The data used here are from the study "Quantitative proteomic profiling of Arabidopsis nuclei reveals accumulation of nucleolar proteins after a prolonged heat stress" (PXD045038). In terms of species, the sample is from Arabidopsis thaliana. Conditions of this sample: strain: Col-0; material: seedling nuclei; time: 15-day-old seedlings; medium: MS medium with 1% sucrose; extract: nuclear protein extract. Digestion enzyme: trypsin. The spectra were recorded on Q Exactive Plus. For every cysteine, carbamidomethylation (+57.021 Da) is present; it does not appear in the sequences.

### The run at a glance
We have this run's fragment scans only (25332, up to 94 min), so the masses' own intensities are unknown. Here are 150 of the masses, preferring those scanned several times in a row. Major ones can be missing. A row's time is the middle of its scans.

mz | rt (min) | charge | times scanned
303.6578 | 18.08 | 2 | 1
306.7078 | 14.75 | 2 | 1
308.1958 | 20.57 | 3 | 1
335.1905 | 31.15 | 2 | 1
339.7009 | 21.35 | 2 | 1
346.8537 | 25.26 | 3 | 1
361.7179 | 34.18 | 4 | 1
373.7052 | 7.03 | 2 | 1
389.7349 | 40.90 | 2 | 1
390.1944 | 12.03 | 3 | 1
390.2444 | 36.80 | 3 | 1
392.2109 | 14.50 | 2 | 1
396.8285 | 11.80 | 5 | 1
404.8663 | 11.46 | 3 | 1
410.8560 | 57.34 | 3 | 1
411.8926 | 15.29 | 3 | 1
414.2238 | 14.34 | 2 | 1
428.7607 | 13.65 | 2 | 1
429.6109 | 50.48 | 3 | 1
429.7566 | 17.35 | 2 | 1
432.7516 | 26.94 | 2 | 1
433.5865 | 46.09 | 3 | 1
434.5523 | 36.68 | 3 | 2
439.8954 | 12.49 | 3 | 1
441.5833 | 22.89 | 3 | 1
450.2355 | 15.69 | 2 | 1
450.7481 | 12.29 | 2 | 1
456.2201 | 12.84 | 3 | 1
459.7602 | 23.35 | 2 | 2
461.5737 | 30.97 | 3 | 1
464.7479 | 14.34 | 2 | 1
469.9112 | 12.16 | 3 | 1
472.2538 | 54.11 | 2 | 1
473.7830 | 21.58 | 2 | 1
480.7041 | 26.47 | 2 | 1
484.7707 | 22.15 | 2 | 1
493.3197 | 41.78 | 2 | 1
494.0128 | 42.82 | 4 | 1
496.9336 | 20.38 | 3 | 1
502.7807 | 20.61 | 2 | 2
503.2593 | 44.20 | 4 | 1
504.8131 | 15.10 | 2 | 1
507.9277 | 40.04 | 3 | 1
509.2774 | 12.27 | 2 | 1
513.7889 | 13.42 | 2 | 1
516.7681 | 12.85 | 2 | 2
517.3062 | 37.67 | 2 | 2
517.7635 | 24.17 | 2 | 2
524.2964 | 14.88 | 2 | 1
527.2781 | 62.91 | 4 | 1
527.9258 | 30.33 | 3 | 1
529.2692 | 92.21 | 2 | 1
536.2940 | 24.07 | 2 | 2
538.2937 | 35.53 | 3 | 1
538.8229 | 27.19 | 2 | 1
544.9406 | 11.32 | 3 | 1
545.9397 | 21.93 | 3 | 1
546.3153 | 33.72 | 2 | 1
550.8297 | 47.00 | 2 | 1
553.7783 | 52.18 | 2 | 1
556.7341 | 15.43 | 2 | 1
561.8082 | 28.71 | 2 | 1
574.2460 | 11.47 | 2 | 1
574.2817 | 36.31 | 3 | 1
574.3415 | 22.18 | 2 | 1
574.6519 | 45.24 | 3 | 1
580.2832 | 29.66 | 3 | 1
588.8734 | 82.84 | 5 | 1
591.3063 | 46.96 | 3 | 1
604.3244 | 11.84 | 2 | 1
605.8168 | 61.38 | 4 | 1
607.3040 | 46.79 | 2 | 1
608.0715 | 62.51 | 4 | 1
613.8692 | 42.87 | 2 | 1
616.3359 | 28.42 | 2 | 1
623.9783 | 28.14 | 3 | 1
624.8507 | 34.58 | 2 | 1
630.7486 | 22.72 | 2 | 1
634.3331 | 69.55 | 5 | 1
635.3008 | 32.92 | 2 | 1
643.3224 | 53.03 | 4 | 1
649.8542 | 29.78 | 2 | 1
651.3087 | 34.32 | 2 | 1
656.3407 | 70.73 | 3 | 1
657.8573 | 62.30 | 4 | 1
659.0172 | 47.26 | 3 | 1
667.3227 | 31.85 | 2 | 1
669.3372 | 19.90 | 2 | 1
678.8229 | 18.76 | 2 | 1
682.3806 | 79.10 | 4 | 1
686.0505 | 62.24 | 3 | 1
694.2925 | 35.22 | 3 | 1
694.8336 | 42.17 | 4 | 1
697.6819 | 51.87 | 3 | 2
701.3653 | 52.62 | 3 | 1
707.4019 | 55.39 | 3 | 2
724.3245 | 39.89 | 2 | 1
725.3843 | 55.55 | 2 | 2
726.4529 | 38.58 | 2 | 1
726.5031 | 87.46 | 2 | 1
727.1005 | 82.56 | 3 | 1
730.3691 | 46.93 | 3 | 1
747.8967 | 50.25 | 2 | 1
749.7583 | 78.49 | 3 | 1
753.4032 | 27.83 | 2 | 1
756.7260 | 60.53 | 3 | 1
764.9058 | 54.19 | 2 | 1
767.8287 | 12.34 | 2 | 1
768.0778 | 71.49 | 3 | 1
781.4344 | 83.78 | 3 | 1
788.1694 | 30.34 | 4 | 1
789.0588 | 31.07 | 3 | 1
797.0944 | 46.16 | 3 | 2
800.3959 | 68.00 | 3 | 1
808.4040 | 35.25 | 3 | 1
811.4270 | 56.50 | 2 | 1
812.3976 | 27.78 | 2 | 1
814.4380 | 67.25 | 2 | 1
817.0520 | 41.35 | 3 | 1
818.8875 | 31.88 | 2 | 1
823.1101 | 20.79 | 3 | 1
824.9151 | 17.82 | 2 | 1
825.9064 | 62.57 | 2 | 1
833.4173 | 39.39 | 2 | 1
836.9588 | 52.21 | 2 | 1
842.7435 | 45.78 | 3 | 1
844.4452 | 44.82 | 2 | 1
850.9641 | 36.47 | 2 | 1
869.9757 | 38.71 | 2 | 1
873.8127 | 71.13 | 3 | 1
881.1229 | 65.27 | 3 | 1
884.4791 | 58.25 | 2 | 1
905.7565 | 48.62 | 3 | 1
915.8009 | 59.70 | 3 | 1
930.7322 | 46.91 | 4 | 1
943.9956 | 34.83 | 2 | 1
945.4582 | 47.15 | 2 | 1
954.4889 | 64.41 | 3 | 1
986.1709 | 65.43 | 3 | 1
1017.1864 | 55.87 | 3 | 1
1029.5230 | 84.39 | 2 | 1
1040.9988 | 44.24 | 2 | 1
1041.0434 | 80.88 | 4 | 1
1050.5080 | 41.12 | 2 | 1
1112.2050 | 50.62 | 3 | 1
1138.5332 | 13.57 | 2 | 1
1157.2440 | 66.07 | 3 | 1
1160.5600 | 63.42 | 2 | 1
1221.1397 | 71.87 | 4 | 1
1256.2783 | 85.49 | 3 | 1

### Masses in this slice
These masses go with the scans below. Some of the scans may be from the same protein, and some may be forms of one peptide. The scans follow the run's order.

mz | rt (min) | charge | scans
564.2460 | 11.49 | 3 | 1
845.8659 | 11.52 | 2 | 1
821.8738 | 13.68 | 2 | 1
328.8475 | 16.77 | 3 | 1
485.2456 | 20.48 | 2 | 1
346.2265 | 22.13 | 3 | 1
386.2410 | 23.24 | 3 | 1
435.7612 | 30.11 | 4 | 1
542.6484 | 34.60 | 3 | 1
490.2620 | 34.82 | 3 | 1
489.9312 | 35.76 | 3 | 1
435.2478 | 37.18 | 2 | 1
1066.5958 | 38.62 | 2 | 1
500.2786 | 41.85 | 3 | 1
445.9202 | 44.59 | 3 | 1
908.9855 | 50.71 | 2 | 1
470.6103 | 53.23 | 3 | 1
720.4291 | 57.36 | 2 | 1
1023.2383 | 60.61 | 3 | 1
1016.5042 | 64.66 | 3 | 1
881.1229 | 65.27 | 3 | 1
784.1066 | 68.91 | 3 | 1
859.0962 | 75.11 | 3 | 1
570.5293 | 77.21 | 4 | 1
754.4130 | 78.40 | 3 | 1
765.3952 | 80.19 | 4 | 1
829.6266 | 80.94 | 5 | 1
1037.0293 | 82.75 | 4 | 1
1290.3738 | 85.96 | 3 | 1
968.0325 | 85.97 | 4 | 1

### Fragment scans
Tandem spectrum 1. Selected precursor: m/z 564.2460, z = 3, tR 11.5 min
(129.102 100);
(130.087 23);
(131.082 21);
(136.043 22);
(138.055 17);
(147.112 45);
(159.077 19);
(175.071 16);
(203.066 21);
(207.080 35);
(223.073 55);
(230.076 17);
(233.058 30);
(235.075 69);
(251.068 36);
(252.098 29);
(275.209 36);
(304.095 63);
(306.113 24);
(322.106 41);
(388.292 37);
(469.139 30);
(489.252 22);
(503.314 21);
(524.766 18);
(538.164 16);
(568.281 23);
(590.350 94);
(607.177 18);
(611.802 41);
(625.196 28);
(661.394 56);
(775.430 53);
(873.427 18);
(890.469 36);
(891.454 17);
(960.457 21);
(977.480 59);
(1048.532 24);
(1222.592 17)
Rank 1: M[+15.9949]SAM[+31.9898]SSASDNASDLKK - high, 90%
From: ATP synthase gamma chain 1, chloroplastic (ATPC1, Q01908)
Peak labels: y_1 = 147.112; y_2 = 275.209; y_3 = 388.292; y_4 = 503.314; y_5 = 590.350; y_6 = 661.394; y_7 = 775.430; y_8 = 890.469; y_9 = 977.480; y_9^2+ = 489.252; y_10 = 1048.532; y_10^2+ = 524.766; y_11^2+ = 568.281; y_12 = 1222.592; y_12^2+ = 611.802; b_2 = 235.075; b_3 = 306.113; b_4 = 469.139; y_1-18 = 129.102; y_1-17 = 130.087; y_8-17 = 873.427; y_9-17 = 960.457; b_5-18 = 538.164; b_6-18 = 625.196; a_2 = 207.080; int(SA-28) = 131.082; int(SA) = 159.077; int(SS) = 175.071; int(SD) = 203.066; int(M[+31.9898]S-28) = 223.073; int(DN) = 230.076; int(M[+31.9898]S-18) = 233.058; int(M[+31.9898]S) = 251.068; int(SAM[+31.9898]-18) = 304.095; int(SAM[+31.9898]) = 322.106

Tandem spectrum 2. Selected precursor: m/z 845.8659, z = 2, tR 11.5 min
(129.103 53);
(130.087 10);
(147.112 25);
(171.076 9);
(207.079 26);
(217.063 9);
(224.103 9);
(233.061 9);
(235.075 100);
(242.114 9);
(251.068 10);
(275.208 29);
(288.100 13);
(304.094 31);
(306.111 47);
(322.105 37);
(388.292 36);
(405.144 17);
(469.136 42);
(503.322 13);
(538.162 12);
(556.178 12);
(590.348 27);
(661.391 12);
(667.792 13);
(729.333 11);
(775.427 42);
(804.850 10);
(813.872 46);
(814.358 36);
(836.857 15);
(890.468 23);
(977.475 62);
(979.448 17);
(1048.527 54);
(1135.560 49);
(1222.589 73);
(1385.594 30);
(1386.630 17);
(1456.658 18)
Same neutral mass as scan 1, in a different charge state and at about the same time. Shared peaks include that scan's y_4, y_5, y_6, y_7, y_8, y_9, y_10 and y_12.
Rank 1: M[+15.9949]SAM[+31.9898]SSASDNASDLKK - high, 90%
From: ATP synthase gamma chain 1, chloroplastic (ATPC1, Q01908)
Peak labels: y_1 = 147.112; y_2 = 275.208; y_3 = 388.292; y_4 = 503.322; y_5 = 590.348; y_6 = 661.391; y_7 = 775.427; y_8 = 890.468; y_9 = 977.475; y_10 = 1048.527; y_11 = 1135.560; y_12 = 1222.589; y_13 = 1385.594; y_14 = 1456.658; b_2 = 235.075; b_3 = 306.111; b_4 = 469.136; b_5 = 556.178; y_1-18 = 129.103; y_1-17 = 130.087; b_2-64 = 171.076; b_2-18 = 217.063; b_3-64 = 242.114; b_3-18 = 288.100; b_4-64 = 405.144; b_5-18 = 538.162; a_2 = 207.079; precursor-64^2+ = 813.872; precursor-18^2+ = 836.857; int(M[+31.9898]S-18) = 233.061; int(M[+31.9898]S) = 251.068; int(SAM[+31.9898]-18) = 304.094; int(SAM[+31.9898]) = 322.105

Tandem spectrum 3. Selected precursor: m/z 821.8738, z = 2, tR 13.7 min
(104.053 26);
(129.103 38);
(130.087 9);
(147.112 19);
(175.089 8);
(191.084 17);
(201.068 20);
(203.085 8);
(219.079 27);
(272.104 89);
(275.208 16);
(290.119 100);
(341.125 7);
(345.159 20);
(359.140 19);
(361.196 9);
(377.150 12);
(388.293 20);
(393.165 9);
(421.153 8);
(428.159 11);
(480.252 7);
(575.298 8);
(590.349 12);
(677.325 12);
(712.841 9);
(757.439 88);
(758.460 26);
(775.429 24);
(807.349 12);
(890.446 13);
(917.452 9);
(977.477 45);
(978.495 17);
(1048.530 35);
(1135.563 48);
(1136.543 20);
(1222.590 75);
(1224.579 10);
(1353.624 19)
Against scan 1, the neutral mass is about 47.98 Da lighter. The peaks in common include scan 1's y_1, y_2, y_3, y_5, y_7, y_9, y_10 and y_12. Shifted by that mass: scan 1's b_4 to 421.153.
Rank 1: MSAMSSASDNASDLKK - very high, 99%
From: ATP synthase gamma chain 1, chloroplastic (ATPC1, Q01908)
Peak labels: y_1 = 147.112; y_2 = 275.208; y_3 = 388.293; y_5 = 590.349; y_7 = 775.429; y_8 = 890.446; y_9 = 977.477; y_10 = 1048.530; y_11 = 1135.563; y_12 = 1222.590; y_13 = 1353.624; y_13^2+ = 677.325; y_14^2+ = 712.841; b_2 = 219.079; b_3 = 290.119; b_4 = 421.153; y_1-18 = 129.103; y_1-17 = 130.087; y_9-18^2+ = 480.252; b_2-18 = 201.068; b_3-18 = 272.104; a_2 = 191.084; a_4 = 393.165; int(AM-28) = 175.089; int(AM) = 203.085; int(SAMS) = 377.150; imm(M) = 104.053

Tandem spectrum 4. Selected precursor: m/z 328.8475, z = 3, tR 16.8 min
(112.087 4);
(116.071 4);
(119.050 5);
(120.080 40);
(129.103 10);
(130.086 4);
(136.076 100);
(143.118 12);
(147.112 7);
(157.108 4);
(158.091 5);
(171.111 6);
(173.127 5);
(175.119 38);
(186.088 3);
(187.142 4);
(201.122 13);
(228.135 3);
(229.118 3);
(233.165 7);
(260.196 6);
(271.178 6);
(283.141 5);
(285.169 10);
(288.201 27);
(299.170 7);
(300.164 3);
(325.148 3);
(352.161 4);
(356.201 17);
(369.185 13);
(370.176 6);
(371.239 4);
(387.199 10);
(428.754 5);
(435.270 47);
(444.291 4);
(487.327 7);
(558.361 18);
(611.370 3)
Rank 1: KGNSYFLR - very high, 99%
From: ATP synthase gamma chain 1, chloroplastic (ATPC1, Q01908)
Peak labels: y_1 = 175.119; y_2 = 288.201; y_3 = 435.270; b_3 = 300.164; b_4 = 387.199; y_1-18 = 157.108; y_1-17 = 158.091; y_2-17 = 271.178; b_3-17 = 283.141; b_4-18 = 369.185; b_4-17 = 370.176; imm(R-17) = 112.087; imm(F) = 120.080; imm(Y) = 136.076

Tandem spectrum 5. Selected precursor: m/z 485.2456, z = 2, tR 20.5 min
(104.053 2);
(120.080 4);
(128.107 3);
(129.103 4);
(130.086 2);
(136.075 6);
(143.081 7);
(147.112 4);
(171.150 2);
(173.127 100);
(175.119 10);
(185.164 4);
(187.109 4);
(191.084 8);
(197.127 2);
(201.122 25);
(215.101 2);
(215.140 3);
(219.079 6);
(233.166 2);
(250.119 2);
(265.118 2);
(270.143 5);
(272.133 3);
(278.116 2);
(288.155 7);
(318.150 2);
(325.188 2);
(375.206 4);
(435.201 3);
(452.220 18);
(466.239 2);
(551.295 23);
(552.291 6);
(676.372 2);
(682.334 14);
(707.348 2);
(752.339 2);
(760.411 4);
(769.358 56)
Rank 1: SLSMVYNR - very high, 99%
From: ATP synthase gamma chain 1, chloroplastic (ATPC1, Q01908)
Peak labels: y_1 = 175.119; y_3 = 452.220; y_4 = 551.295; y_5 = 682.334; y_6 = 769.358; b_2 = 201.122; b_3 = 288.155; y_2-17 = 272.133; y_3-17 = 435.201; y_6-17 = 752.339; b_3-18 = 270.143; a_2 = 173.127; int(SM-28) = 191.084; int(SM) = 219.079; int(YN-28) = 250.119; int(YN) = 278.116; int(SMV) = 318.150; imm(M) = 104.053; imm(Y) = 136.075

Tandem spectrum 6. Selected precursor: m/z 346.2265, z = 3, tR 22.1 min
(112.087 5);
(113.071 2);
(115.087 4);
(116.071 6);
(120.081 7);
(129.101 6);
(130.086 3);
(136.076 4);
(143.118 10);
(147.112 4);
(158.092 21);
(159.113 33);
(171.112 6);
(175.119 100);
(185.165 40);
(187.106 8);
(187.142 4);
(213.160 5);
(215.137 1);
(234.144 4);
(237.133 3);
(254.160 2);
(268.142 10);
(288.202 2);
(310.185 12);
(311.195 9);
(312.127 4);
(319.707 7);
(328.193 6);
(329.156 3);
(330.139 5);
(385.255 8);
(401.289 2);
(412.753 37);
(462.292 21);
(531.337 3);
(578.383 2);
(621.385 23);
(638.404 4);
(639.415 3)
Rank 1: LVSVPRPIR - very high, 99%
From: Ferredoxin--nitrite reductase, chloroplastic (NIR1, Q39161)
Peak labels: y_1 = 175.119; y_2 = 288.202; y_3 = 385.255; y_5 = 638.404; y_5^2+ = 319.707; y_7^2+ = 412.753; y_8^2+ = 462.292; b_2 = 213.160; y_1-17 = 158.092; y_5-17 = 621.385; y_5-17^2+ = 311.195; a_2 = 185.165; int(VS-28) = 159.113; int(VS) = 187.106; int(PR) = 254.160; imm(R-17) = 112.087

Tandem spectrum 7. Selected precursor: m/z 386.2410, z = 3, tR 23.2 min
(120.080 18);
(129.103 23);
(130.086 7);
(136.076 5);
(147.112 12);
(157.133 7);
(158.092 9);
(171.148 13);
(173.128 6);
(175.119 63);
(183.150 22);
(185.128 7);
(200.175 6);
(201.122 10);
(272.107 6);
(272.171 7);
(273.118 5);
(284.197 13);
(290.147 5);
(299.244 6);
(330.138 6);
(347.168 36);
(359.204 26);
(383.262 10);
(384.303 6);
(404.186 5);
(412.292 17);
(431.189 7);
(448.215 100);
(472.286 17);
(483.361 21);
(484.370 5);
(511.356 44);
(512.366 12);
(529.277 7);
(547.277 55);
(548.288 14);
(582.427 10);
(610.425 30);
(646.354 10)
Rank 1: KVALVVVTGDR - very high, 99%
From: ATP synthase gamma chain 1, chloroplastic (ATPC1, Q01908)
Peak labels: y_1 = 175.119; y_2 = 290.147; y_3 = 347.168; y_4 = 448.215; y_6 = 646.354; b_4 = 412.292; b_5 = 511.356; b_6 = 610.425; y_1-17 = 158.092; y_2-17 = 273.118; y_3-17 = 330.138; y_4-17 = 431.189; y_5-18 = 529.277; a_2 = 200.175; int(AL-28) = 157.133; int(VT-28) = 173.128; int(AL) = 185.128; int(VT) = 201.122; int(VAL) = 284.197

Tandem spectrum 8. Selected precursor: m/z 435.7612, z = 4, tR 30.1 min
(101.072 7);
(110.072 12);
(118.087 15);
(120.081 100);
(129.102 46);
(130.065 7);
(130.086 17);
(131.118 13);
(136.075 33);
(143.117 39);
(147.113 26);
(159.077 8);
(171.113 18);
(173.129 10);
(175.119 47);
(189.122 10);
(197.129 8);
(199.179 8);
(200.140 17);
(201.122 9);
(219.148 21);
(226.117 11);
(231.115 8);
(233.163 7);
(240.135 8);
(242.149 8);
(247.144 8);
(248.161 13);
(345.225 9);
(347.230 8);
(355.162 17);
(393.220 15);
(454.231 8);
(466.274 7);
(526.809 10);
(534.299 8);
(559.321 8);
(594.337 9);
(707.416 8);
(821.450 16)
Rank 1: VATGLFVGLNKGHVVTK - high, 90%
From: Large ribosomal subunit protein eL36x (RPL36C, Q9LZ57)
Peak labels: y_1 = 147.113; y_2 = 248.161; y_3 = 347.230; b_2 = 171.113; y_1-18 = 129.102; y_1-17 = 130.086; a_2 = 143.117; imm(H) = 110.072; imm(F) = 120.081

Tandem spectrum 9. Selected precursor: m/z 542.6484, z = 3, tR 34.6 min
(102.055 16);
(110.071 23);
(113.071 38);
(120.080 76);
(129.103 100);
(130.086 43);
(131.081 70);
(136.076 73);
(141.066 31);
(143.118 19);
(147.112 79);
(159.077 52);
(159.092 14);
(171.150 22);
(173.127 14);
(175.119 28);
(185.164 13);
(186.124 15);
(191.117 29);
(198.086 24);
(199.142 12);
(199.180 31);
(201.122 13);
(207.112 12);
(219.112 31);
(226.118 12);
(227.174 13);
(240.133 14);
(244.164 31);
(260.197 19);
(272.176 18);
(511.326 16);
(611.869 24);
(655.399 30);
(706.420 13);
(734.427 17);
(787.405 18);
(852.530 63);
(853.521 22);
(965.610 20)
Rank 1: GTGTSGSIIPRPEILK - high, 90%
From: KOW domain-containing protein (C24_LOCUS22979, A0A5S9Y745)
Peak labels: y_1 = 147.112; y_2 = 260.197; y_7 = 852.530; y_8 = 965.610; y_11^2+ = 611.869; y_12^2+ = 655.399; y_14^2+ = 734.427; b_2 = 159.077; y_1-18 = 129.103; y_1-17 = 130.086; b_2-18 = 141.066; b_3-18 = 198.086; a_2 = 131.081; int(PRPEIL) = 706.420; imm(E) = 102.055

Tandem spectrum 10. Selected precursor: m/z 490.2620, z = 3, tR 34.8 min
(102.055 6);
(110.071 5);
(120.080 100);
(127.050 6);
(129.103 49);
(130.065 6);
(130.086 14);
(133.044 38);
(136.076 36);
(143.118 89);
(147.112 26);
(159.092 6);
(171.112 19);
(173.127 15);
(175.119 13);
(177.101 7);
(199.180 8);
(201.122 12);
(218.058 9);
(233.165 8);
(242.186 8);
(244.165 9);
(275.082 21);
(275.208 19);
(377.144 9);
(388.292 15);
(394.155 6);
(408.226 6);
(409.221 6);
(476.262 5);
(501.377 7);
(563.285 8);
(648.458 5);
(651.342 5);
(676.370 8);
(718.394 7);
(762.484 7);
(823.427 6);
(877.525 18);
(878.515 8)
Rank 1: GLCGGFN[+0.9840]NFIIKK - high, 90%
From: ATP synthase gamma chain 1, chloroplastic (ATPC1, Q01908)
Peak labels: y_1 = 147.112; y_2 = 275.208; y_3 = 388.292; y_4 = 501.377; y_6 = 762.484; y_7 = 877.525; b_2 = 171.112; y_1-18 = 129.103; y_1-17 = 130.086; a_2 = 143.118; int(CG) = 218.058; int(IK) = 242.186; int(CGG) = 275.082; int(FN[+0.9840]N) = 377.144; imm(F) = 120.080; imm(C(cam)) = 133.044

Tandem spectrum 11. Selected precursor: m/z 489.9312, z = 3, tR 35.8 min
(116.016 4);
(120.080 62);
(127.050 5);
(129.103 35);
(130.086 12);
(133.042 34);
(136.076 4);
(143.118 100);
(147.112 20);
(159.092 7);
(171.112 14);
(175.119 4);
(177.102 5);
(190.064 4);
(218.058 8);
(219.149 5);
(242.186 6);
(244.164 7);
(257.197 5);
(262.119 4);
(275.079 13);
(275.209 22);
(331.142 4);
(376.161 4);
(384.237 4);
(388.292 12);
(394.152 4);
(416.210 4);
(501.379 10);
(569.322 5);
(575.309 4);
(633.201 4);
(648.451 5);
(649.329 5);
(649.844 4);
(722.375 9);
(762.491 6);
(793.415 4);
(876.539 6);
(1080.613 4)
Against scan 10, this peptide measures about 0.99 Da lighter. Recurring here: that scan's b_2, y_1, y_2, y_3, y_4 and y_6. Shifted by that mass: that scan's y_7 to 876.539.
Rank 1: GLCGGFNNFIIKK - very high, 99%
From: ATP synthase gamma chain 1, chloroplastic (ATPC1, Q01908)
Peak labels: y_1 = 147.112; y_2 = 275.209; y_3 = 388.292; y_4 = 501.379; y_5 = 648.451; y_6 = 762.491; y_7 = 876.539; y_9 = 1080.613; y_10^2+ = 569.322; y_11^2+ = 649.329; b_2 = 171.112; b_3 = 331.142; y_1-18 = 129.103; y_1-17 = 130.086; y_2-18 = 257.197; a_2 = 143.118; int(CG-28) = 190.064; int(CG) = 218.058; int(IK) = 242.186; int(FN) = 262.119; int(CGG) = 275.079; int(FNN) = 376.161; imm(F) = 120.080; imm(C(cam)) = 133.042

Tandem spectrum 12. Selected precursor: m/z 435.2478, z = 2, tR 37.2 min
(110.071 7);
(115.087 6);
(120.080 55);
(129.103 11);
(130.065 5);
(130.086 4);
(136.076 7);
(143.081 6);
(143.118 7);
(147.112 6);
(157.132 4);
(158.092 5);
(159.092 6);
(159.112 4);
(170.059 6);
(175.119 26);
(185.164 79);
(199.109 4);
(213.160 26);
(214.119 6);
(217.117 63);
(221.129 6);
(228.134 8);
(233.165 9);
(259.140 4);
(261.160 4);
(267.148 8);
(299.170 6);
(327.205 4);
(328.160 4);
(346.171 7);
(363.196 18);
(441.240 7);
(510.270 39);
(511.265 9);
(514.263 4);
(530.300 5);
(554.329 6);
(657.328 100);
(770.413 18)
Rank 1: VLFFSTR - very high, 99%
From: Protein STRICTOSIDINE SYNTHASE-LIKE 4 (SSL4, Q9SD07)
Peak labels: y_1 = 175.119; y_3 = 363.196; y_4 = 510.270; y_5 = 657.328; y_6 = 770.413; b_2 = 213.160; y_1-17 = 158.092; y_2-17 = 259.140; y_3-17 = 346.171; a_2 = 185.164; int(LF-28) = 233.165; int(LF) = 261.160; imm(F) = 120.080

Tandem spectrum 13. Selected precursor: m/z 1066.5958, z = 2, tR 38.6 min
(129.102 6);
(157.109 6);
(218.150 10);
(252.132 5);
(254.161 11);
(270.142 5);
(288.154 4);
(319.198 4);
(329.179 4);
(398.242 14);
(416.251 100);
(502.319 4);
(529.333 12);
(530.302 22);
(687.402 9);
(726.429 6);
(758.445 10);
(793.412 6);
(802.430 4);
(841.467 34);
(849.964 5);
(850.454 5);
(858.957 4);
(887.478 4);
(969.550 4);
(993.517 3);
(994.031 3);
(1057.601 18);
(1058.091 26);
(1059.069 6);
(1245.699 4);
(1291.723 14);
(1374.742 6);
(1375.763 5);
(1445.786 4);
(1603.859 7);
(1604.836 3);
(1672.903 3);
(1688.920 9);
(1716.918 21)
Rank 1: RPYIPVDKYLEAGTLPTAK - very high, 99%
From: ATP synthase gamma chain 1, chloroplastic (ATPC1, Q01908)
Peak labels: y_2 = 218.150; y_3 = 319.198; y_4 = 416.251; y_5 = 529.333; y_7 = 687.402; y_8 = 758.445; y_9 = 887.478; y_12 = 1291.723; b_2 = 254.161; b_4 = 530.302; b_6 = 726.429; b_7 = 841.467; b_8 = 969.550; b_10 = 1245.699; b_11 = 1374.742; b_12 = 1445.786; b_14 = 1603.859; b_14^2+ = 802.430; b_15 = 1716.918; b_15^2+ = 858.957; y_1-18 = 129.102; y_4-18 = 398.242; b_14-18^2+ = 793.412; b_15-18^2+ = 849.964; b_15-17^2+ = 850.454; precursor-18^2+ = 1057.601; precursor-17^2+ = 1058.091; int(PTA-18) = 252.132; int(PTA) = 270.142

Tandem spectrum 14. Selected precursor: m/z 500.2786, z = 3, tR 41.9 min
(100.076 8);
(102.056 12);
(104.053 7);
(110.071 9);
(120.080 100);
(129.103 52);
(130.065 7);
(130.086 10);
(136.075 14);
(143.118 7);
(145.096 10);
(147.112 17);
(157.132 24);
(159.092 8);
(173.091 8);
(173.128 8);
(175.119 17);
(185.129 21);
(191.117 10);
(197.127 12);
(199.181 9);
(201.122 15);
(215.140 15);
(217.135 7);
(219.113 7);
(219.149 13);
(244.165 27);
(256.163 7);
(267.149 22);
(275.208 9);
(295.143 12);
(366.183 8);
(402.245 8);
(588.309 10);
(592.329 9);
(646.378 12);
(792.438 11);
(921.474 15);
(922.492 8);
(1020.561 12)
Rank 1: IAFFVESLTSEKK - very high, 99%
From: Small ribosomal subunit protein uS3m (RPS3, Q95749)
Peak labels: y_1 = 147.112; y_2 = 275.208; y_5 = 592.329; y_7 = 792.438; y_8 = 921.474; y_9 = 1020.561; b_2 = 185.129; y_1-18 = 129.103; y_1-17 = 130.086; a_2 = 157.132; int(AFF) = 366.183; imm(E) = 102.056; imm(F) = 120.080

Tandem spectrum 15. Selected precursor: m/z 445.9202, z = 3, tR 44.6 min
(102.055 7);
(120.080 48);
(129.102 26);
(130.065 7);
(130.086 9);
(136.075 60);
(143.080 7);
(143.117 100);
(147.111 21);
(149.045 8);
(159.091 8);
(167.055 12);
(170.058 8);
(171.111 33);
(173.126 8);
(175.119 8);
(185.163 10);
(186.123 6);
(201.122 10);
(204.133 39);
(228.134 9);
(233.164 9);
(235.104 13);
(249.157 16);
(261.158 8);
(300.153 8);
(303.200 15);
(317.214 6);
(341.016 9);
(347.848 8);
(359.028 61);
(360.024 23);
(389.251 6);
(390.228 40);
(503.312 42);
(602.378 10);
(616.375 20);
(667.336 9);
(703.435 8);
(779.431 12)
Rank 1: GLGLEYTVISVGK - very high, 99%
From: ATP synthase gamma chain 1, chloroplastic (ATPC1, Q01908)
Peak labels: y_1 = 147.111; y_2 = 204.133; y_3 = 303.200; y_4 = 390.228; y_5 = 503.312; y_6 = 602.378; y_7 = 703.435; b_2 = 171.111; b_3 = 228.134; y_1-18 = 129.102; y_1-17 = 130.086; y_2-18 = 186.123; a_2 = 143.117; int(TV-28) = 173.126; int(TV) = 201.122; int(GLE) = 300.153; imm(E) = 102.055; imm(Y) = 136.075

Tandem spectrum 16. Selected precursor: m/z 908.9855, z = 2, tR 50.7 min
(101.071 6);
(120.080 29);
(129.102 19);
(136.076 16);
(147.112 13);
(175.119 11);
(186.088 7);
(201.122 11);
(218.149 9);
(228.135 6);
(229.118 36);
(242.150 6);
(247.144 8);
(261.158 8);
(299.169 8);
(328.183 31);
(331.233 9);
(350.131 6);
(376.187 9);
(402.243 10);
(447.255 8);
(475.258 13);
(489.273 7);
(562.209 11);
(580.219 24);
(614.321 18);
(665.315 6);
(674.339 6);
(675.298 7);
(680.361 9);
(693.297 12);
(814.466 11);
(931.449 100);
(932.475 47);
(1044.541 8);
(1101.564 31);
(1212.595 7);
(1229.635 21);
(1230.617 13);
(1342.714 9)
Rank 1: VEVFIQGLPGYPDNIR - very high, 99%
From: Protein STRICTOSIDINE SYNTHASE-LIKE 4 (SSL4, Q9SD07) (or a close relative)
Peak labels: y_1 = 175.119; y_3 = 402.243; y_5 = 614.321; y_8 = 931.449; y_9 = 1044.541; y_10 = 1101.564; y_11 = 1229.635; y_12 = 1342.714; b_2 = 229.118; b_3 = 328.183; b_4 = 475.258; y_11-17 = 1212.595; a_2 = 201.122; a_4 = 447.255; int(QG) = 186.088; int(NI) = 228.135; int(IQ) = 242.150; int(VF) = 247.144; int(FI) = 261.158; int(IQG) = 299.169; int(EVF) = 376.187; imm(Q) = 101.071; imm(F) = 120.080; imm(Y) = 136.076

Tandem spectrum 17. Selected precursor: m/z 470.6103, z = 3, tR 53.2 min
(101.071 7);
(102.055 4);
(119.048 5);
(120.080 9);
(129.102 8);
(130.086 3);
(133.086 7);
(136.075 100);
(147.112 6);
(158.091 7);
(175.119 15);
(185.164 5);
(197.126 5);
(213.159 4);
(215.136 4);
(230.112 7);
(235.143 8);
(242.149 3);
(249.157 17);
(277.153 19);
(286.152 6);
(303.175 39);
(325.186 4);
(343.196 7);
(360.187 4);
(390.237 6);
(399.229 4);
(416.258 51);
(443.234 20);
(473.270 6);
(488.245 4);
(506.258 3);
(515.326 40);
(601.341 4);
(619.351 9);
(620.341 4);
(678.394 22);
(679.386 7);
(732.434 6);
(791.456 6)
Rank 1: IYLTQLYVLGAR - very high, 99%
From: GDSL esterase/lipase At4g30140 (At4g30140, Q9SZW7)
Peak labels: y_1 = 175.119; y_3 = 303.175; y_4 = 416.258; y_5 = 515.326; y_6 = 678.394; b_2 = 277.153; b_3 = 390.237; b_5 = 619.351; b_6 = 732.434; y_1-17 = 158.091; y_3-17 = 286.152; y_4-17 = 399.229; b_4-18 = 473.270; b_5-18 = 601.341; a_2 = 249.157; int(VL-28) = 185.164; int(LT-18) = 197.126; int(VL) = 213.159; int(LT) = 215.136; int(TQ) = 230.112; int(QL) = 242.149; int(LTQ-18) = 325.186; int(LTQ) = 343.196; int(YLTQ) = 506.258; imm(Q) = 101.071; imm(Y) = 136.075

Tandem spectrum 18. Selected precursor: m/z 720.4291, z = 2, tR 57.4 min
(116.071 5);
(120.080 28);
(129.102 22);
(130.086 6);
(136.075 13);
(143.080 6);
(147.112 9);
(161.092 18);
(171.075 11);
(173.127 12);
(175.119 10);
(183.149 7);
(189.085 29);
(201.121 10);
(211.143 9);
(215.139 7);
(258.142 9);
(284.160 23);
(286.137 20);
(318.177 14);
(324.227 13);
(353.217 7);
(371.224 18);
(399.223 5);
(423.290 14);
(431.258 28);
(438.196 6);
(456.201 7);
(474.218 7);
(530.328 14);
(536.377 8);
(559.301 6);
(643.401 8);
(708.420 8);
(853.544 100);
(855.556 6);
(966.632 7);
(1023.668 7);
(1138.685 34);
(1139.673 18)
Rank 1: TSLN[+0.9840]GIPLLVLGNK - very high, 99%
From: ADP-ribosylation factor-like protein 8a (ARL8A, Q8VY57) (or a close relative)
Peak labels: y_1 = 147.112; y_3 = 318.177; y_4 = 431.258; y_5 = 530.328; y_6 = 643.401; y_8 = 853.544; y_9 = 966.632; y_10 = 1023.668; y_11 = 1138.685; b_2 = 189.085; b_5 = 474.218; y_1-18 = 129.102; y_1-17 = 130.086; b_2-18 = 171.075; b_3-18 = 284.160; b_5-18 = 456.201; a_2 = 161.092; int(SL-28) = 173.127; int(IP-28) = 183.149; int(SL) = 201.121; int(IP) = 211.143; int(LN[+0.9840]G) = 286.137; int(IPL) = 324.227; int(LN[+0.9840]GI) = 399.223; int(PLLVL) = 536.377

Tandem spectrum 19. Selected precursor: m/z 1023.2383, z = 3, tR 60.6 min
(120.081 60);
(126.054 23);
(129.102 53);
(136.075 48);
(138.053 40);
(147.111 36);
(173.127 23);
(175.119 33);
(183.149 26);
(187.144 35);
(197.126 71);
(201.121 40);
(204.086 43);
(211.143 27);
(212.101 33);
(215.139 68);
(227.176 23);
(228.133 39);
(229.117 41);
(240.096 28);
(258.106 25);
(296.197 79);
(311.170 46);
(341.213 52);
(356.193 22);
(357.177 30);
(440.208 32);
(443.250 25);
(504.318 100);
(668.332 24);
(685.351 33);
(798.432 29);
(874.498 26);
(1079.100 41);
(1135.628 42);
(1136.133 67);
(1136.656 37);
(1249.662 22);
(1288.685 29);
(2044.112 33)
Rank 1: LTVEQNIIIPNVETSKTEALLQEPFLK - high, 90%
From: Ferredoxin--nitrite reductase, chloroplastic (NIR1, Q39161)
Peak labels: y_1 = 147.111; y_4 = 504.318; y_7 = 874.498; y_18 = 2044.112; y_19^2+ = 1079.100; y_20^2+ = 1135.628; b_2 = 215.139; b_4 = 443.250; b_6 = 685.351; b_7 = 798.432; y_1-18 = 129.102; b_2-18 = 197.126; b_3-18 = 296.197; b_6-17 = 668.332; a_2 = 187.144; int(TV-28) = 173.127; int(IP-28) = 183.149; int(TV) = 201.121; int(IP) = 211.143; int(PN) = 212.101; int(II) = 227.176; int(NI) = 228.133; int(VE) = 229.117; int(PNV) = 311.170; int(QNI) = 356.193; int(VEQ) = 357.177; imm(F) = 120.081; y_20^2+ isotope = 1136.133

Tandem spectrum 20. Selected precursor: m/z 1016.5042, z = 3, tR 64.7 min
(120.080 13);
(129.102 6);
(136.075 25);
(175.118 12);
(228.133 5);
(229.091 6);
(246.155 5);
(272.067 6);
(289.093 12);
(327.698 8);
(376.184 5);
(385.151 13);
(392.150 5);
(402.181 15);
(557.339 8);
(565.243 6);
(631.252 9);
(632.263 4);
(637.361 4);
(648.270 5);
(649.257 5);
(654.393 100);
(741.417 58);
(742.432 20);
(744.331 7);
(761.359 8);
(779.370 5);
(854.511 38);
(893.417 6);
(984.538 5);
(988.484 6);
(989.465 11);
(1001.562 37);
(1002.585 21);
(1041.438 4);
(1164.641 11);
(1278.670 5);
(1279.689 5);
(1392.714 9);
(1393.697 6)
Rank 1: QCLYTINIGSNDYLNNYFLSPPTLAR - very high, 99%
From: GDSL esterase/lipase At4g30140 (At4g30140, Q9SZW7)
Peak labels: y_1 = 175.118; y_2 = 246.155; y_5 = 557.339; y_6 = 654.393; y_6^2+ = 327.698; y_7 = 741.417; y_8 = 854.511; y_9 = 1001.562; y_10 = 1164.641; y_11 = 1278.670; y_12 = 1392.714; b_2 = 289.093; b_3 = 402.181; b_4 = 565.243; b_6 = 779.370; b_7 = 893.417; y_6-17 = 637.361; y_9-17 = 984.538; b_2-17 = 272.067; b_3-17 = 385.151; b_5-18 = 648.270; b_5-17 = 649.257; b_6-18 = 761.359; b_8-18 = 988.484; b_8-17 = 989.465; int(IN) = 228.133; int(NN) = 229.091; imm(F) = 120.080; imm(Y) = 136.075

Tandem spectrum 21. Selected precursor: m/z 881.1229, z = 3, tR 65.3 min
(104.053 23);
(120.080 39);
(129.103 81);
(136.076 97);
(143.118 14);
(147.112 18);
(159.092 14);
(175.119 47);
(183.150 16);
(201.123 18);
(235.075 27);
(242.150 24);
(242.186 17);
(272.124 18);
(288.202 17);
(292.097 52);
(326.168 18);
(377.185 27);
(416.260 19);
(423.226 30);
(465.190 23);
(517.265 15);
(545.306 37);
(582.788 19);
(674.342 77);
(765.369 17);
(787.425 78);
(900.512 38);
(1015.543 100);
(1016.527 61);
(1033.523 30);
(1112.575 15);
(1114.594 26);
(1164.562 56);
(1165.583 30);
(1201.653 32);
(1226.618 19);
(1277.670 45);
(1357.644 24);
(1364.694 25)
Rank 1: IQVEHPVTEMIYSVDLIEEQIR - very high, 99%
From: Biotin carboxylase, chloroplastic (CAC2, O04983)
Peak labels: y_1 = 175.119; y_2 = 288.202; y_3 = 416.260; y_4 = 545.306; y_5 = 674.342; y_6 = 787.425; y_7 = 900.512; y_8 = 1015.543; y_9 = 1114.594; y_10 = 1201.653; y_11 = 1364.694; b_2 = 242.150; b_9 = 1033.523; b_9^2+ = 517.265; b_10 = 1164.562; b_10^2+ = 582.788; b_11 = 1277.670; int(VT) = 201.123; imm(M) = 104.053; imm(Y) = 136.076

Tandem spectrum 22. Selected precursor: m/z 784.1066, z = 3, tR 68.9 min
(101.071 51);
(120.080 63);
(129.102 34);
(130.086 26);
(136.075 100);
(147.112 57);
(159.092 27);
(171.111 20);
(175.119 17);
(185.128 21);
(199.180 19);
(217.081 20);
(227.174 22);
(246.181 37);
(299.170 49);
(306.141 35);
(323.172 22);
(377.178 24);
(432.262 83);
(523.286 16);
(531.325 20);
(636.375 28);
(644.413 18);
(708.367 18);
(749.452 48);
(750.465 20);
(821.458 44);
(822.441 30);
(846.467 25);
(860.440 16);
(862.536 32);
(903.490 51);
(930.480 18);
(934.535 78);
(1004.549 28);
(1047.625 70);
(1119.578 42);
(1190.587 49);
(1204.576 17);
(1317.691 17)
Rank 1: IGQPPQSLLLIADTGSDLVWVK - very high, 99%
From: hypothetical protein (AT9943_LOCUS12042, A0A7G2EQG8)
Peak labels: y_1 = 147.112; y_2 = 246.181; y_3 = 432.262; y_4 = 531.325; y_5 = 644.413; y_7 = 846.467; y_8 = 903.490; y_9 = 1004.549; y_10 = 1119.578; y_11 = 1190.587; b_2 = 171.111; b_3 = 299.170; b_7 = 708.367; b_8 = 821.458; b_9 = 934.535; b_10 = 1047.625; y_1-18 = 129.102; y_1-17 = 130.086; int(IA) = 185.128; int(LL-28) = 199.180; int(DT) = 217.081; int(LL) = 227.174; int(QPP) = 323.172; int(PPQSL) = 523.286; int(PPQSLL) = 636.375; imm(Q) = 101.071; imm(W) = 159.092

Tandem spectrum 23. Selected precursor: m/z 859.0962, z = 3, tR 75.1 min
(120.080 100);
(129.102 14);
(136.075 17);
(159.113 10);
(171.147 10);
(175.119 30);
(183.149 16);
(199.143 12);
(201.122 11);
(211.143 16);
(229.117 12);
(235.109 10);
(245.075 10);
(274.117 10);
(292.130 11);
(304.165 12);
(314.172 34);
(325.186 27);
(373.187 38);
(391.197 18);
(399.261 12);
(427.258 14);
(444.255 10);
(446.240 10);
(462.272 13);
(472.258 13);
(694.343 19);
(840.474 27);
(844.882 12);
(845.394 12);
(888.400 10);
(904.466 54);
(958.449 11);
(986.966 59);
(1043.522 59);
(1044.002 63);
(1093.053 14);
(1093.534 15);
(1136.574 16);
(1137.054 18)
Rank 1: VGFSVIGNLMQQGFLFEFDRDR - high, 90%
From: hypothetical protein (AT9943_LOCUS12042, A0A7G2EQG8)
Peak labels: y_1 = 175.119; y_3 = 446.240; y_13^2+ = 844.882; y_15^2+ = 958.449; y_16^2+ = 986.966; y_17^2+ = 1043.522; y_18^2+ = 1093.053; y_19^2+ = 1136.574; b_3 = 304.165; b_4 = 391.197; b_4-18 = 373.187; b_5-18 = 472.258; a_2 = 129.102; int(FS) = 235.109; int(GFS-18) = 274.117; int(GFS) = 292.130; imm(F) = 120.080

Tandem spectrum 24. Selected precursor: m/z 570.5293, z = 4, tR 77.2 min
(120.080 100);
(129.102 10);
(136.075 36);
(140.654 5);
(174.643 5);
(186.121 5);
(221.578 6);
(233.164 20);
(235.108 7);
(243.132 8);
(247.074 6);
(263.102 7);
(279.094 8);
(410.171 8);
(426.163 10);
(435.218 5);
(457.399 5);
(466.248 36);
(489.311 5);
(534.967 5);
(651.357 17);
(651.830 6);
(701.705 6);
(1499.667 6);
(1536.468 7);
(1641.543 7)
Rank 1: YDFYQFIFDFLEGKPHGR - high, 90%
From: Protein STRICTOSIDINE SYNTHASE-LIKE 4 (SSL4, Q9SD07)
Peak labels: y_4 = 466.248; y_6 = 651.357; y_11^2+ = 651.830; b_2 = 279.094; b_3 = 426.163; b_11 = 1499.667; int(GK) = 186.121; int(LE) = 243.132; int(DF) = 263.102; imm(F) = 120.080; imm(Y) = 136.075

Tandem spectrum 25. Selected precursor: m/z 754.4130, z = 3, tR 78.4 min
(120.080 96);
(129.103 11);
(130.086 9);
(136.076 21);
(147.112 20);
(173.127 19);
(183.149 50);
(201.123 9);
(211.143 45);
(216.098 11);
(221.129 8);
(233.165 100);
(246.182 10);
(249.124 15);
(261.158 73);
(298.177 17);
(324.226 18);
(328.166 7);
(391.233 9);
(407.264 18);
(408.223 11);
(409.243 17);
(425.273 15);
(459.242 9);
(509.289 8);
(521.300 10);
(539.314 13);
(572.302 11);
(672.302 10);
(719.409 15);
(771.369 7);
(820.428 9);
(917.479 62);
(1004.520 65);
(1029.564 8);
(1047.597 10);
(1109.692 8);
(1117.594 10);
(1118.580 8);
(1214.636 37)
Rank 1: LFFTPLLTNPLSPTFYYVK - very high, 99%
From: hypothetical protein (AT9943_LOCUS12042, A0A7G2EQG8)
Peak labels: y_1 = 147.112; y_2 = 246.182; y_3 = 409.243; y_4 = 572.302; y_6 = 820.428; y_7 = 917.479; y_7^2+ = 459.242; y_8 = 1004.520; y_9 = 1117.594; y_10 = 1214.636; b_2 = 261.158; b_3 = 408.223; b_6 = 719.409; b_9 = 1047.597; y_1-18 = 129.103; y_1-17 = 130.086; y_3-18 = 391.233; b_9-18 = 1029.564; a_2 = 233.165; int(LS-28) = 173.127; int(PL-28) = 183.149; int(LS) = 201.123; int(PL) = 211.143; int(TN) = 216.098; int(FT-28) = 221.129; int(FT) = 249.124; int(PLS) = 298.177; int(PLL) = 324.226; int(TPLL) = 425.273; int(PLLTN) = 539.314; int(PTFYY) = 672.302; int(PTFYYV) = 771.369; imm(F) = 120.080; imm(Y) = 136.076

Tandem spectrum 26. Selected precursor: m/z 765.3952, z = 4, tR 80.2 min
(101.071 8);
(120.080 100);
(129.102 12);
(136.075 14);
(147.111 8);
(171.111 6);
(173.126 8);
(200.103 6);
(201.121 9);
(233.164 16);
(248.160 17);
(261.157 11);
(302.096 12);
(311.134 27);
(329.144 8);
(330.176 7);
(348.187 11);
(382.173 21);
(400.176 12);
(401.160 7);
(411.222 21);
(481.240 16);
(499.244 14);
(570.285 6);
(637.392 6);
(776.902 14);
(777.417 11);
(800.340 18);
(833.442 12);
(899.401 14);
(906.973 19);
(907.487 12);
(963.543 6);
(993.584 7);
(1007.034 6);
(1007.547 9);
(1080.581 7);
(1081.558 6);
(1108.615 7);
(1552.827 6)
Rank 1: EAQAVADDVFSLFISEEVDKVELLYTK - very high, 99%
From: ATP synthase gamma chain 1, chloroplastic (ATPC1, Q01908)
Peak labels: y_1 = 147.111; y_2 = 248.160; y_3 = 411.222; y_5 = 637.392; y_8 = 993.584; y_9 = 1108.615; y_13 = 1552.827; y_13^2+ = 776.902; y_14^2+ = 833.442; y_15^2+ = 906.973; y_16^2+ = 963.543; y_17^2+ = 1007.034; y_18^2+ = 1080.581; b_3 = 329.144; b_4 = 400.176; b_5 = 499.244; b_6 = 570.285; b_8 = 800.340; b_9 = 899.401; y_1-18 = 129.102; b_3-18 = 311.134; b_4-18 = 382.173; b_5-18 = 481.240; int(AV) = 171.111; int(SL-28) = 173.126; int(AQ) = 200.103; int(SL) = 201.121; int(LF-28) = 233.164; int(LF) = 261.157; int(ADD) = 302.096; int(FSL-18) = 330.176; int(FSL) = 348.187; int(VADD) = 401.160; imm(Q) = 101.071; imm(F) = 120.080; imm(Y) = 136.075

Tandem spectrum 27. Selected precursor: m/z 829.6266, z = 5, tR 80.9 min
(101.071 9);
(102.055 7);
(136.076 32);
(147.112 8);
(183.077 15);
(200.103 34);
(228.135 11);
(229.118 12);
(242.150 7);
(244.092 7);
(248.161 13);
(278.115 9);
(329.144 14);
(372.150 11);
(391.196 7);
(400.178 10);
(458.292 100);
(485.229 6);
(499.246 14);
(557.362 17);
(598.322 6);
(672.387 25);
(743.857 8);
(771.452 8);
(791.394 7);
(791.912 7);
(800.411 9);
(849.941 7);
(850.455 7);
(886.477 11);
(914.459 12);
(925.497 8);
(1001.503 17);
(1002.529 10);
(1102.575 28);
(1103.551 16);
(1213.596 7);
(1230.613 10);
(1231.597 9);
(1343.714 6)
Rank 1: AQEAVVNGRPFSETLVEVLYNINEQLQTDDVDVPLTK - very high, 99%
From: ATP synthase gamma chain 1, chloroplastic (ATPC1, Q01908)
Peak labels: y_1 = 147.112; y_2 = 248.161; y_4 = 458.292; y_5 = 557.362; y_6 = 672.387; y_7 = 771.452; y_8 = 886.477; y_9 = 1001.503; y_10 = 1102.575; y_11 = 1230.613; y_12 = 1343.714; b_2 = 200.103; b_3 = 329.144; b_4 = 400.178; b_5 = 499.246; b_6 = 598.322; b_9 = 925.497; b_14^2+ = 743.857; b_15^2+ = 800.411; b_16^2+ = 849.941; b_17^2+ = 914.459; y_11-17 = 1213.596; b_2-17 = 183.077; b_15-18^2+ = 791.394; b_15-17^2+ = 791.912; int(NI) = 228.135; int(VE) = 229.118; int(QL) = 242.150; int(NE) = 244.092; int(NEQ) = 372.150; int(LYN) = 391.196; int(INEQ) = 485.229; imm(Q) = 101.071; imm(E) = 102.055; imm(Y) = 136.076

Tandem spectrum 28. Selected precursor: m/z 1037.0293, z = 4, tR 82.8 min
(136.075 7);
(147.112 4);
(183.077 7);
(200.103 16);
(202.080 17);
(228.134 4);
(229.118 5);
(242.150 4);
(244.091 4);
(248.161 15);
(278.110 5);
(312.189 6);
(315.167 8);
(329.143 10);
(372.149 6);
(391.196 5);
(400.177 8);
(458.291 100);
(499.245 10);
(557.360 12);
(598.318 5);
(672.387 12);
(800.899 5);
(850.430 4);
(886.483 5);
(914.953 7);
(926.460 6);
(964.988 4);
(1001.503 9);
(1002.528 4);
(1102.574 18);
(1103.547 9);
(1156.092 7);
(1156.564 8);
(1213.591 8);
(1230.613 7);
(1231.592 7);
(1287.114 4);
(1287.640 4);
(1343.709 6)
Against scan 27, the neutral mass is about 0.99 Da heavier. The peaks in common include scan 27's y_4, y_5, y_6, y_8, y_9, y_10, y_11 and y_12. Shifted by that mass, divided by the ion's charge: scan 27's b_15^2+ to 800.899, b_16^2+ to 850.430, b_17^2+ to 914.953.
Rank 1: AQEAVVN[+0.9840]GRPFSETLVEVLYNINEQLQTDDVDVPLTK - high, 95%
From: ATP synthase gamma chain 1, chloroplastic (ATPC1, Q01908)
Peak labels: y_1 = 147.112; y_2 = 248.161; y_4 = 458.291; y_5 = 557.360; y_6 = 672.387; y_8 = 886.483; y_9 = 1001.503; y_10 = 1102.574; y_11 = 1230.613; y_12 = 1343.709; b_2 = 200.103; b_3 = 329.143; b_4 = 400.177; b_5 = 499.245; b_6 = 598.318; b_9 = 926.460; b_15^2+ = 800.899; b_16^2+ = 850.430; b_17^2+ = 914.953; y_11-17 = 1213.591; b_2-17 = 183.077; int(NI) = 228.134; int(VE) = 229.118; int(QL) = 242.150; int(NE) = 244.091; int(YN) = 278.110; int(PLT) = 312.189; int(NEQ) = 372.149; int(LYN) = 391.196; imm(Y) = 136.075

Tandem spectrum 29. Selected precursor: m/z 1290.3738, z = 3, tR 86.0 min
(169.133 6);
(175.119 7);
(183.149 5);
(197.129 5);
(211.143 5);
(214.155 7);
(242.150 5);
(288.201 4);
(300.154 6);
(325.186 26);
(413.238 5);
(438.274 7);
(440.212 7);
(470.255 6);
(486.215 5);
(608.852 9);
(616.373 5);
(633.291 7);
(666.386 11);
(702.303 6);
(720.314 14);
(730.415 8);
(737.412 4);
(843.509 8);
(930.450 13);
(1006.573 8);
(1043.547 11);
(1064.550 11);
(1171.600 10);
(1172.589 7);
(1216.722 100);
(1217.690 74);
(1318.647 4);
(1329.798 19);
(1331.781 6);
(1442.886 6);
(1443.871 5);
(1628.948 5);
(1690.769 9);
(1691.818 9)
Rank 1: TPTADFSPILQFEQDPVQILDALLPLYLNSQILR - very high, 99%
From: ATP synthase gamma chain 1, chloroplastic (ATPC1, Q01908)
Peak labels: y_1 = 175.119; y_2 = 288.201; y_5 = 616.373; y_6 = 730.415; y_7 = 843.509; y_8 = 1006.573; y_10 = 1216.722; y_10^2+ = 608.852; y_11 = 1329.798; y_12 = 1442.886; y_14 = 1628.948; b_3 = 300.154; b_5 = 486.215; b_6 = 633.291; b_7 = 720.314; b_9 = 930.450; b_10 = 1043.547; b_11 = 1171.600; b_12 = 1318.647; b_15 = 1690.769; b_7-18 = 702.303; int(PV-28) = 169.133; int(PI-28) = 183.149; int(PV) = 197.129; int(PI) = 211.143; int(LQ-28) = 214.155; int(LQ) = 242.150; int(PVQ) = 325.186; int(ILDA) = 413.238; int(QDPV) = 440.212

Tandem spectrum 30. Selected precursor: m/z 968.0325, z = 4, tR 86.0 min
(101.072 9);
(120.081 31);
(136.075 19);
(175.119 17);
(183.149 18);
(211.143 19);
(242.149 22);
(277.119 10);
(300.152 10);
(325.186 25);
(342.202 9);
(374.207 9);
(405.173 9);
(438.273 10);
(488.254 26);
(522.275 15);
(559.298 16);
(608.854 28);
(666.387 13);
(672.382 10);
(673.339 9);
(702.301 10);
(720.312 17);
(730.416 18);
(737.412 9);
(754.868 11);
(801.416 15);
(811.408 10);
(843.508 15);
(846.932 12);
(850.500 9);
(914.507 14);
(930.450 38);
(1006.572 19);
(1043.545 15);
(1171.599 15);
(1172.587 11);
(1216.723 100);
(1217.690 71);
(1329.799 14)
Same neutral mass as scan 29, in a different charge state and at about the same time. Recurring here: scan 29's b_11, y_1, y_6, y_7, y_8, y_10, y_10^2+ and y_11.
Rank 1: TPTADFSPILQFEQDPVQILDALLPLYLNSQILR - high, 90%
From: ATP synthase gamma chain 1, chloroplastic (ATPC1, Q01908)
Peak labels: y_1 = 175.119; y_6 = 730.416; y_7 = 843.508; y_8 = 1006.572; y_10 = 1216.723; y_10^2+ = 608.854; y_11 = 1329.799; b_3 = 300.152; b_7 = 720.312; b_9 = 930.450; b_10 = 1043.545; b_11 = 1171.599; b_7-18 = 702.301; int(PI-28) = 183.149; int(PI) = 211.143; int(LQ) = 242.149; int(FE) = 277.119; int(PVQ) = 325.186; int(ILD) = 342.202; int(PLY) = 374.207; int(QFE) = 405.173; int(PVQI) = 438.273; imm(Q) = 101.072; imm(F) = 120.081; imm(Y) = 136.075

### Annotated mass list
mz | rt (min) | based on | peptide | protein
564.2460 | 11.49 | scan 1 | M[+15.9949]SAM[+31.9898]SSASDNASDLKK | ATPC1
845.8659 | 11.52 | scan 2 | M[+15.9949]SAM[+31.9898]SSASDNASDLKK | ATPC1
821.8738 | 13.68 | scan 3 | MSAMSSASDNASDLKK | ATPC1
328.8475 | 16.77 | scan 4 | KGNSYFLR | ATPC1
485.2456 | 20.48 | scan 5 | SLSMVYNR | ATPC1
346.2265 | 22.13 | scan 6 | LVSVPRPIR | NIR1
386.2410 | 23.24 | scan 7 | KVALVVVTGDR | ATPC1
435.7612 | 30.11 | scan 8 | VATGLFVGLNKGHVVTK | RPL36C
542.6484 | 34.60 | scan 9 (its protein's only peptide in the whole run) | GTGTSGSIIPRPEILK | KOW domain-containing protein (A0A5S9Y745) (rests on one peptide)
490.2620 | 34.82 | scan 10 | GLCGGFN[+0.9840]NFIIKK | ATPC1
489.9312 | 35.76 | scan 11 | GLCGGFNNFIIKK | ATPC1
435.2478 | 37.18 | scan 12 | VLFFSTR | SSL4
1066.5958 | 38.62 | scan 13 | RPYIPVDKYLEAGTLPTAK | ATPC1
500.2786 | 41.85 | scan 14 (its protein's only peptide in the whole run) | IAFFVESLTSEKK | RPS3 (rests on one peptide)
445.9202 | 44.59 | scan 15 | GLGLEYTVISVGK | ATPC1
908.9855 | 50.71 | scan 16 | VEVFIQGLPGYPDNIR | SSL4 (or a close relative)
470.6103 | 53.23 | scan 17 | IYLTQLYVLGAR | At4g30140
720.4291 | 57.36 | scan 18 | TSLN[+0.9840]GIPLLVLGNK | ARL8A (or a close relative)
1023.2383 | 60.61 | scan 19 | LTVEQNIIIPNVETSKTEALLQEPFLK | NIR1
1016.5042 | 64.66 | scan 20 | QCLYTINIGSNDYLNNYFLSPPTLAR | At4g30140
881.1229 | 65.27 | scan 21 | IQVEHPVTEMIYSVDLIEEQIR | CAC2
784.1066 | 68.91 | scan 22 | IGQPPQSLLLIADTGSDLVWVK | hypothetical protein (A0A7G2EQG8)
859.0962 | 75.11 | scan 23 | VGFSVIGNLMQQGFLFEFDRDR | hypothetical protein (A0A7G2EQG8)
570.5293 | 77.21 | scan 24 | YDFYQFIFDFLEGKPHGR | SSL4
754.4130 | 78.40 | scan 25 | LFFTPLLTNPLSPTFYYVK | hypothetical protein (A0A7G2EQG8)
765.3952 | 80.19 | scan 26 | EAQAVADDVFSLFISEEVDKVELLYTK | ATPC1
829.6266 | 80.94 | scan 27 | AQEAVVNGRPFSETLVEVLYNINEQLQTDDVDVPLTK | ATPC1
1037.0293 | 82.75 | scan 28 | AQEAVVN[+0.9840]GRPFSETLVEVLYNINEQLQTDDVDVPLTK | ATPC1
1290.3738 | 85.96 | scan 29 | TPTADFSPILQFEQDPVQILDALLPLYLNSQILR | ATPC1
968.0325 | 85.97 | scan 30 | TPTADFSPILQFEQDPVQILDALLPLYLNSQILR | ATPC1

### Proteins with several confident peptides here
- Scans 1, 2, 3, 4, 5, 7, 10, 11, 13, 15, 26, 27, 28, 29 and 30: 10 peptides of ATP synthase gamma chain 1, chloroplastic (ATPC1, Q01908). These scans cover residues 84-120, 126-149, 159-225, 282-315 and 329-352 of its 373 residues.
- Scans 6 and 19: 2 peptides of Ferredoxin--nitrite reductase, chloroplastic (NIR1, Q39161). These scans cover residues 421-447 and 491-499 of its 586 residues.
- Scans 12, 16 and 24: 3 peptides of Protein STRICTOSIDINE SYNTHASE-LIKE 4 (SSL4, Q9SD07). These scans cover residues 2-8, 180-197 and 250-265 of its 370 residues. 1 of the peptides could also come from a close relative.
- Scans 17 and 20: 2 peptides of GDSL esterase/lipase At4g30140 (At4g30140, Q9SZW7). These scans cover residues 154-179 and 197-208 of its 348 residues.
- Scans 22, 23 and 25: 3 peptides of hypothetical protein (AT9943_LOCUS12042, A0A7G2EQG8). These scans cover residues 1109-1130, 1296-1314 and 1437-1458 of its 1471 residues.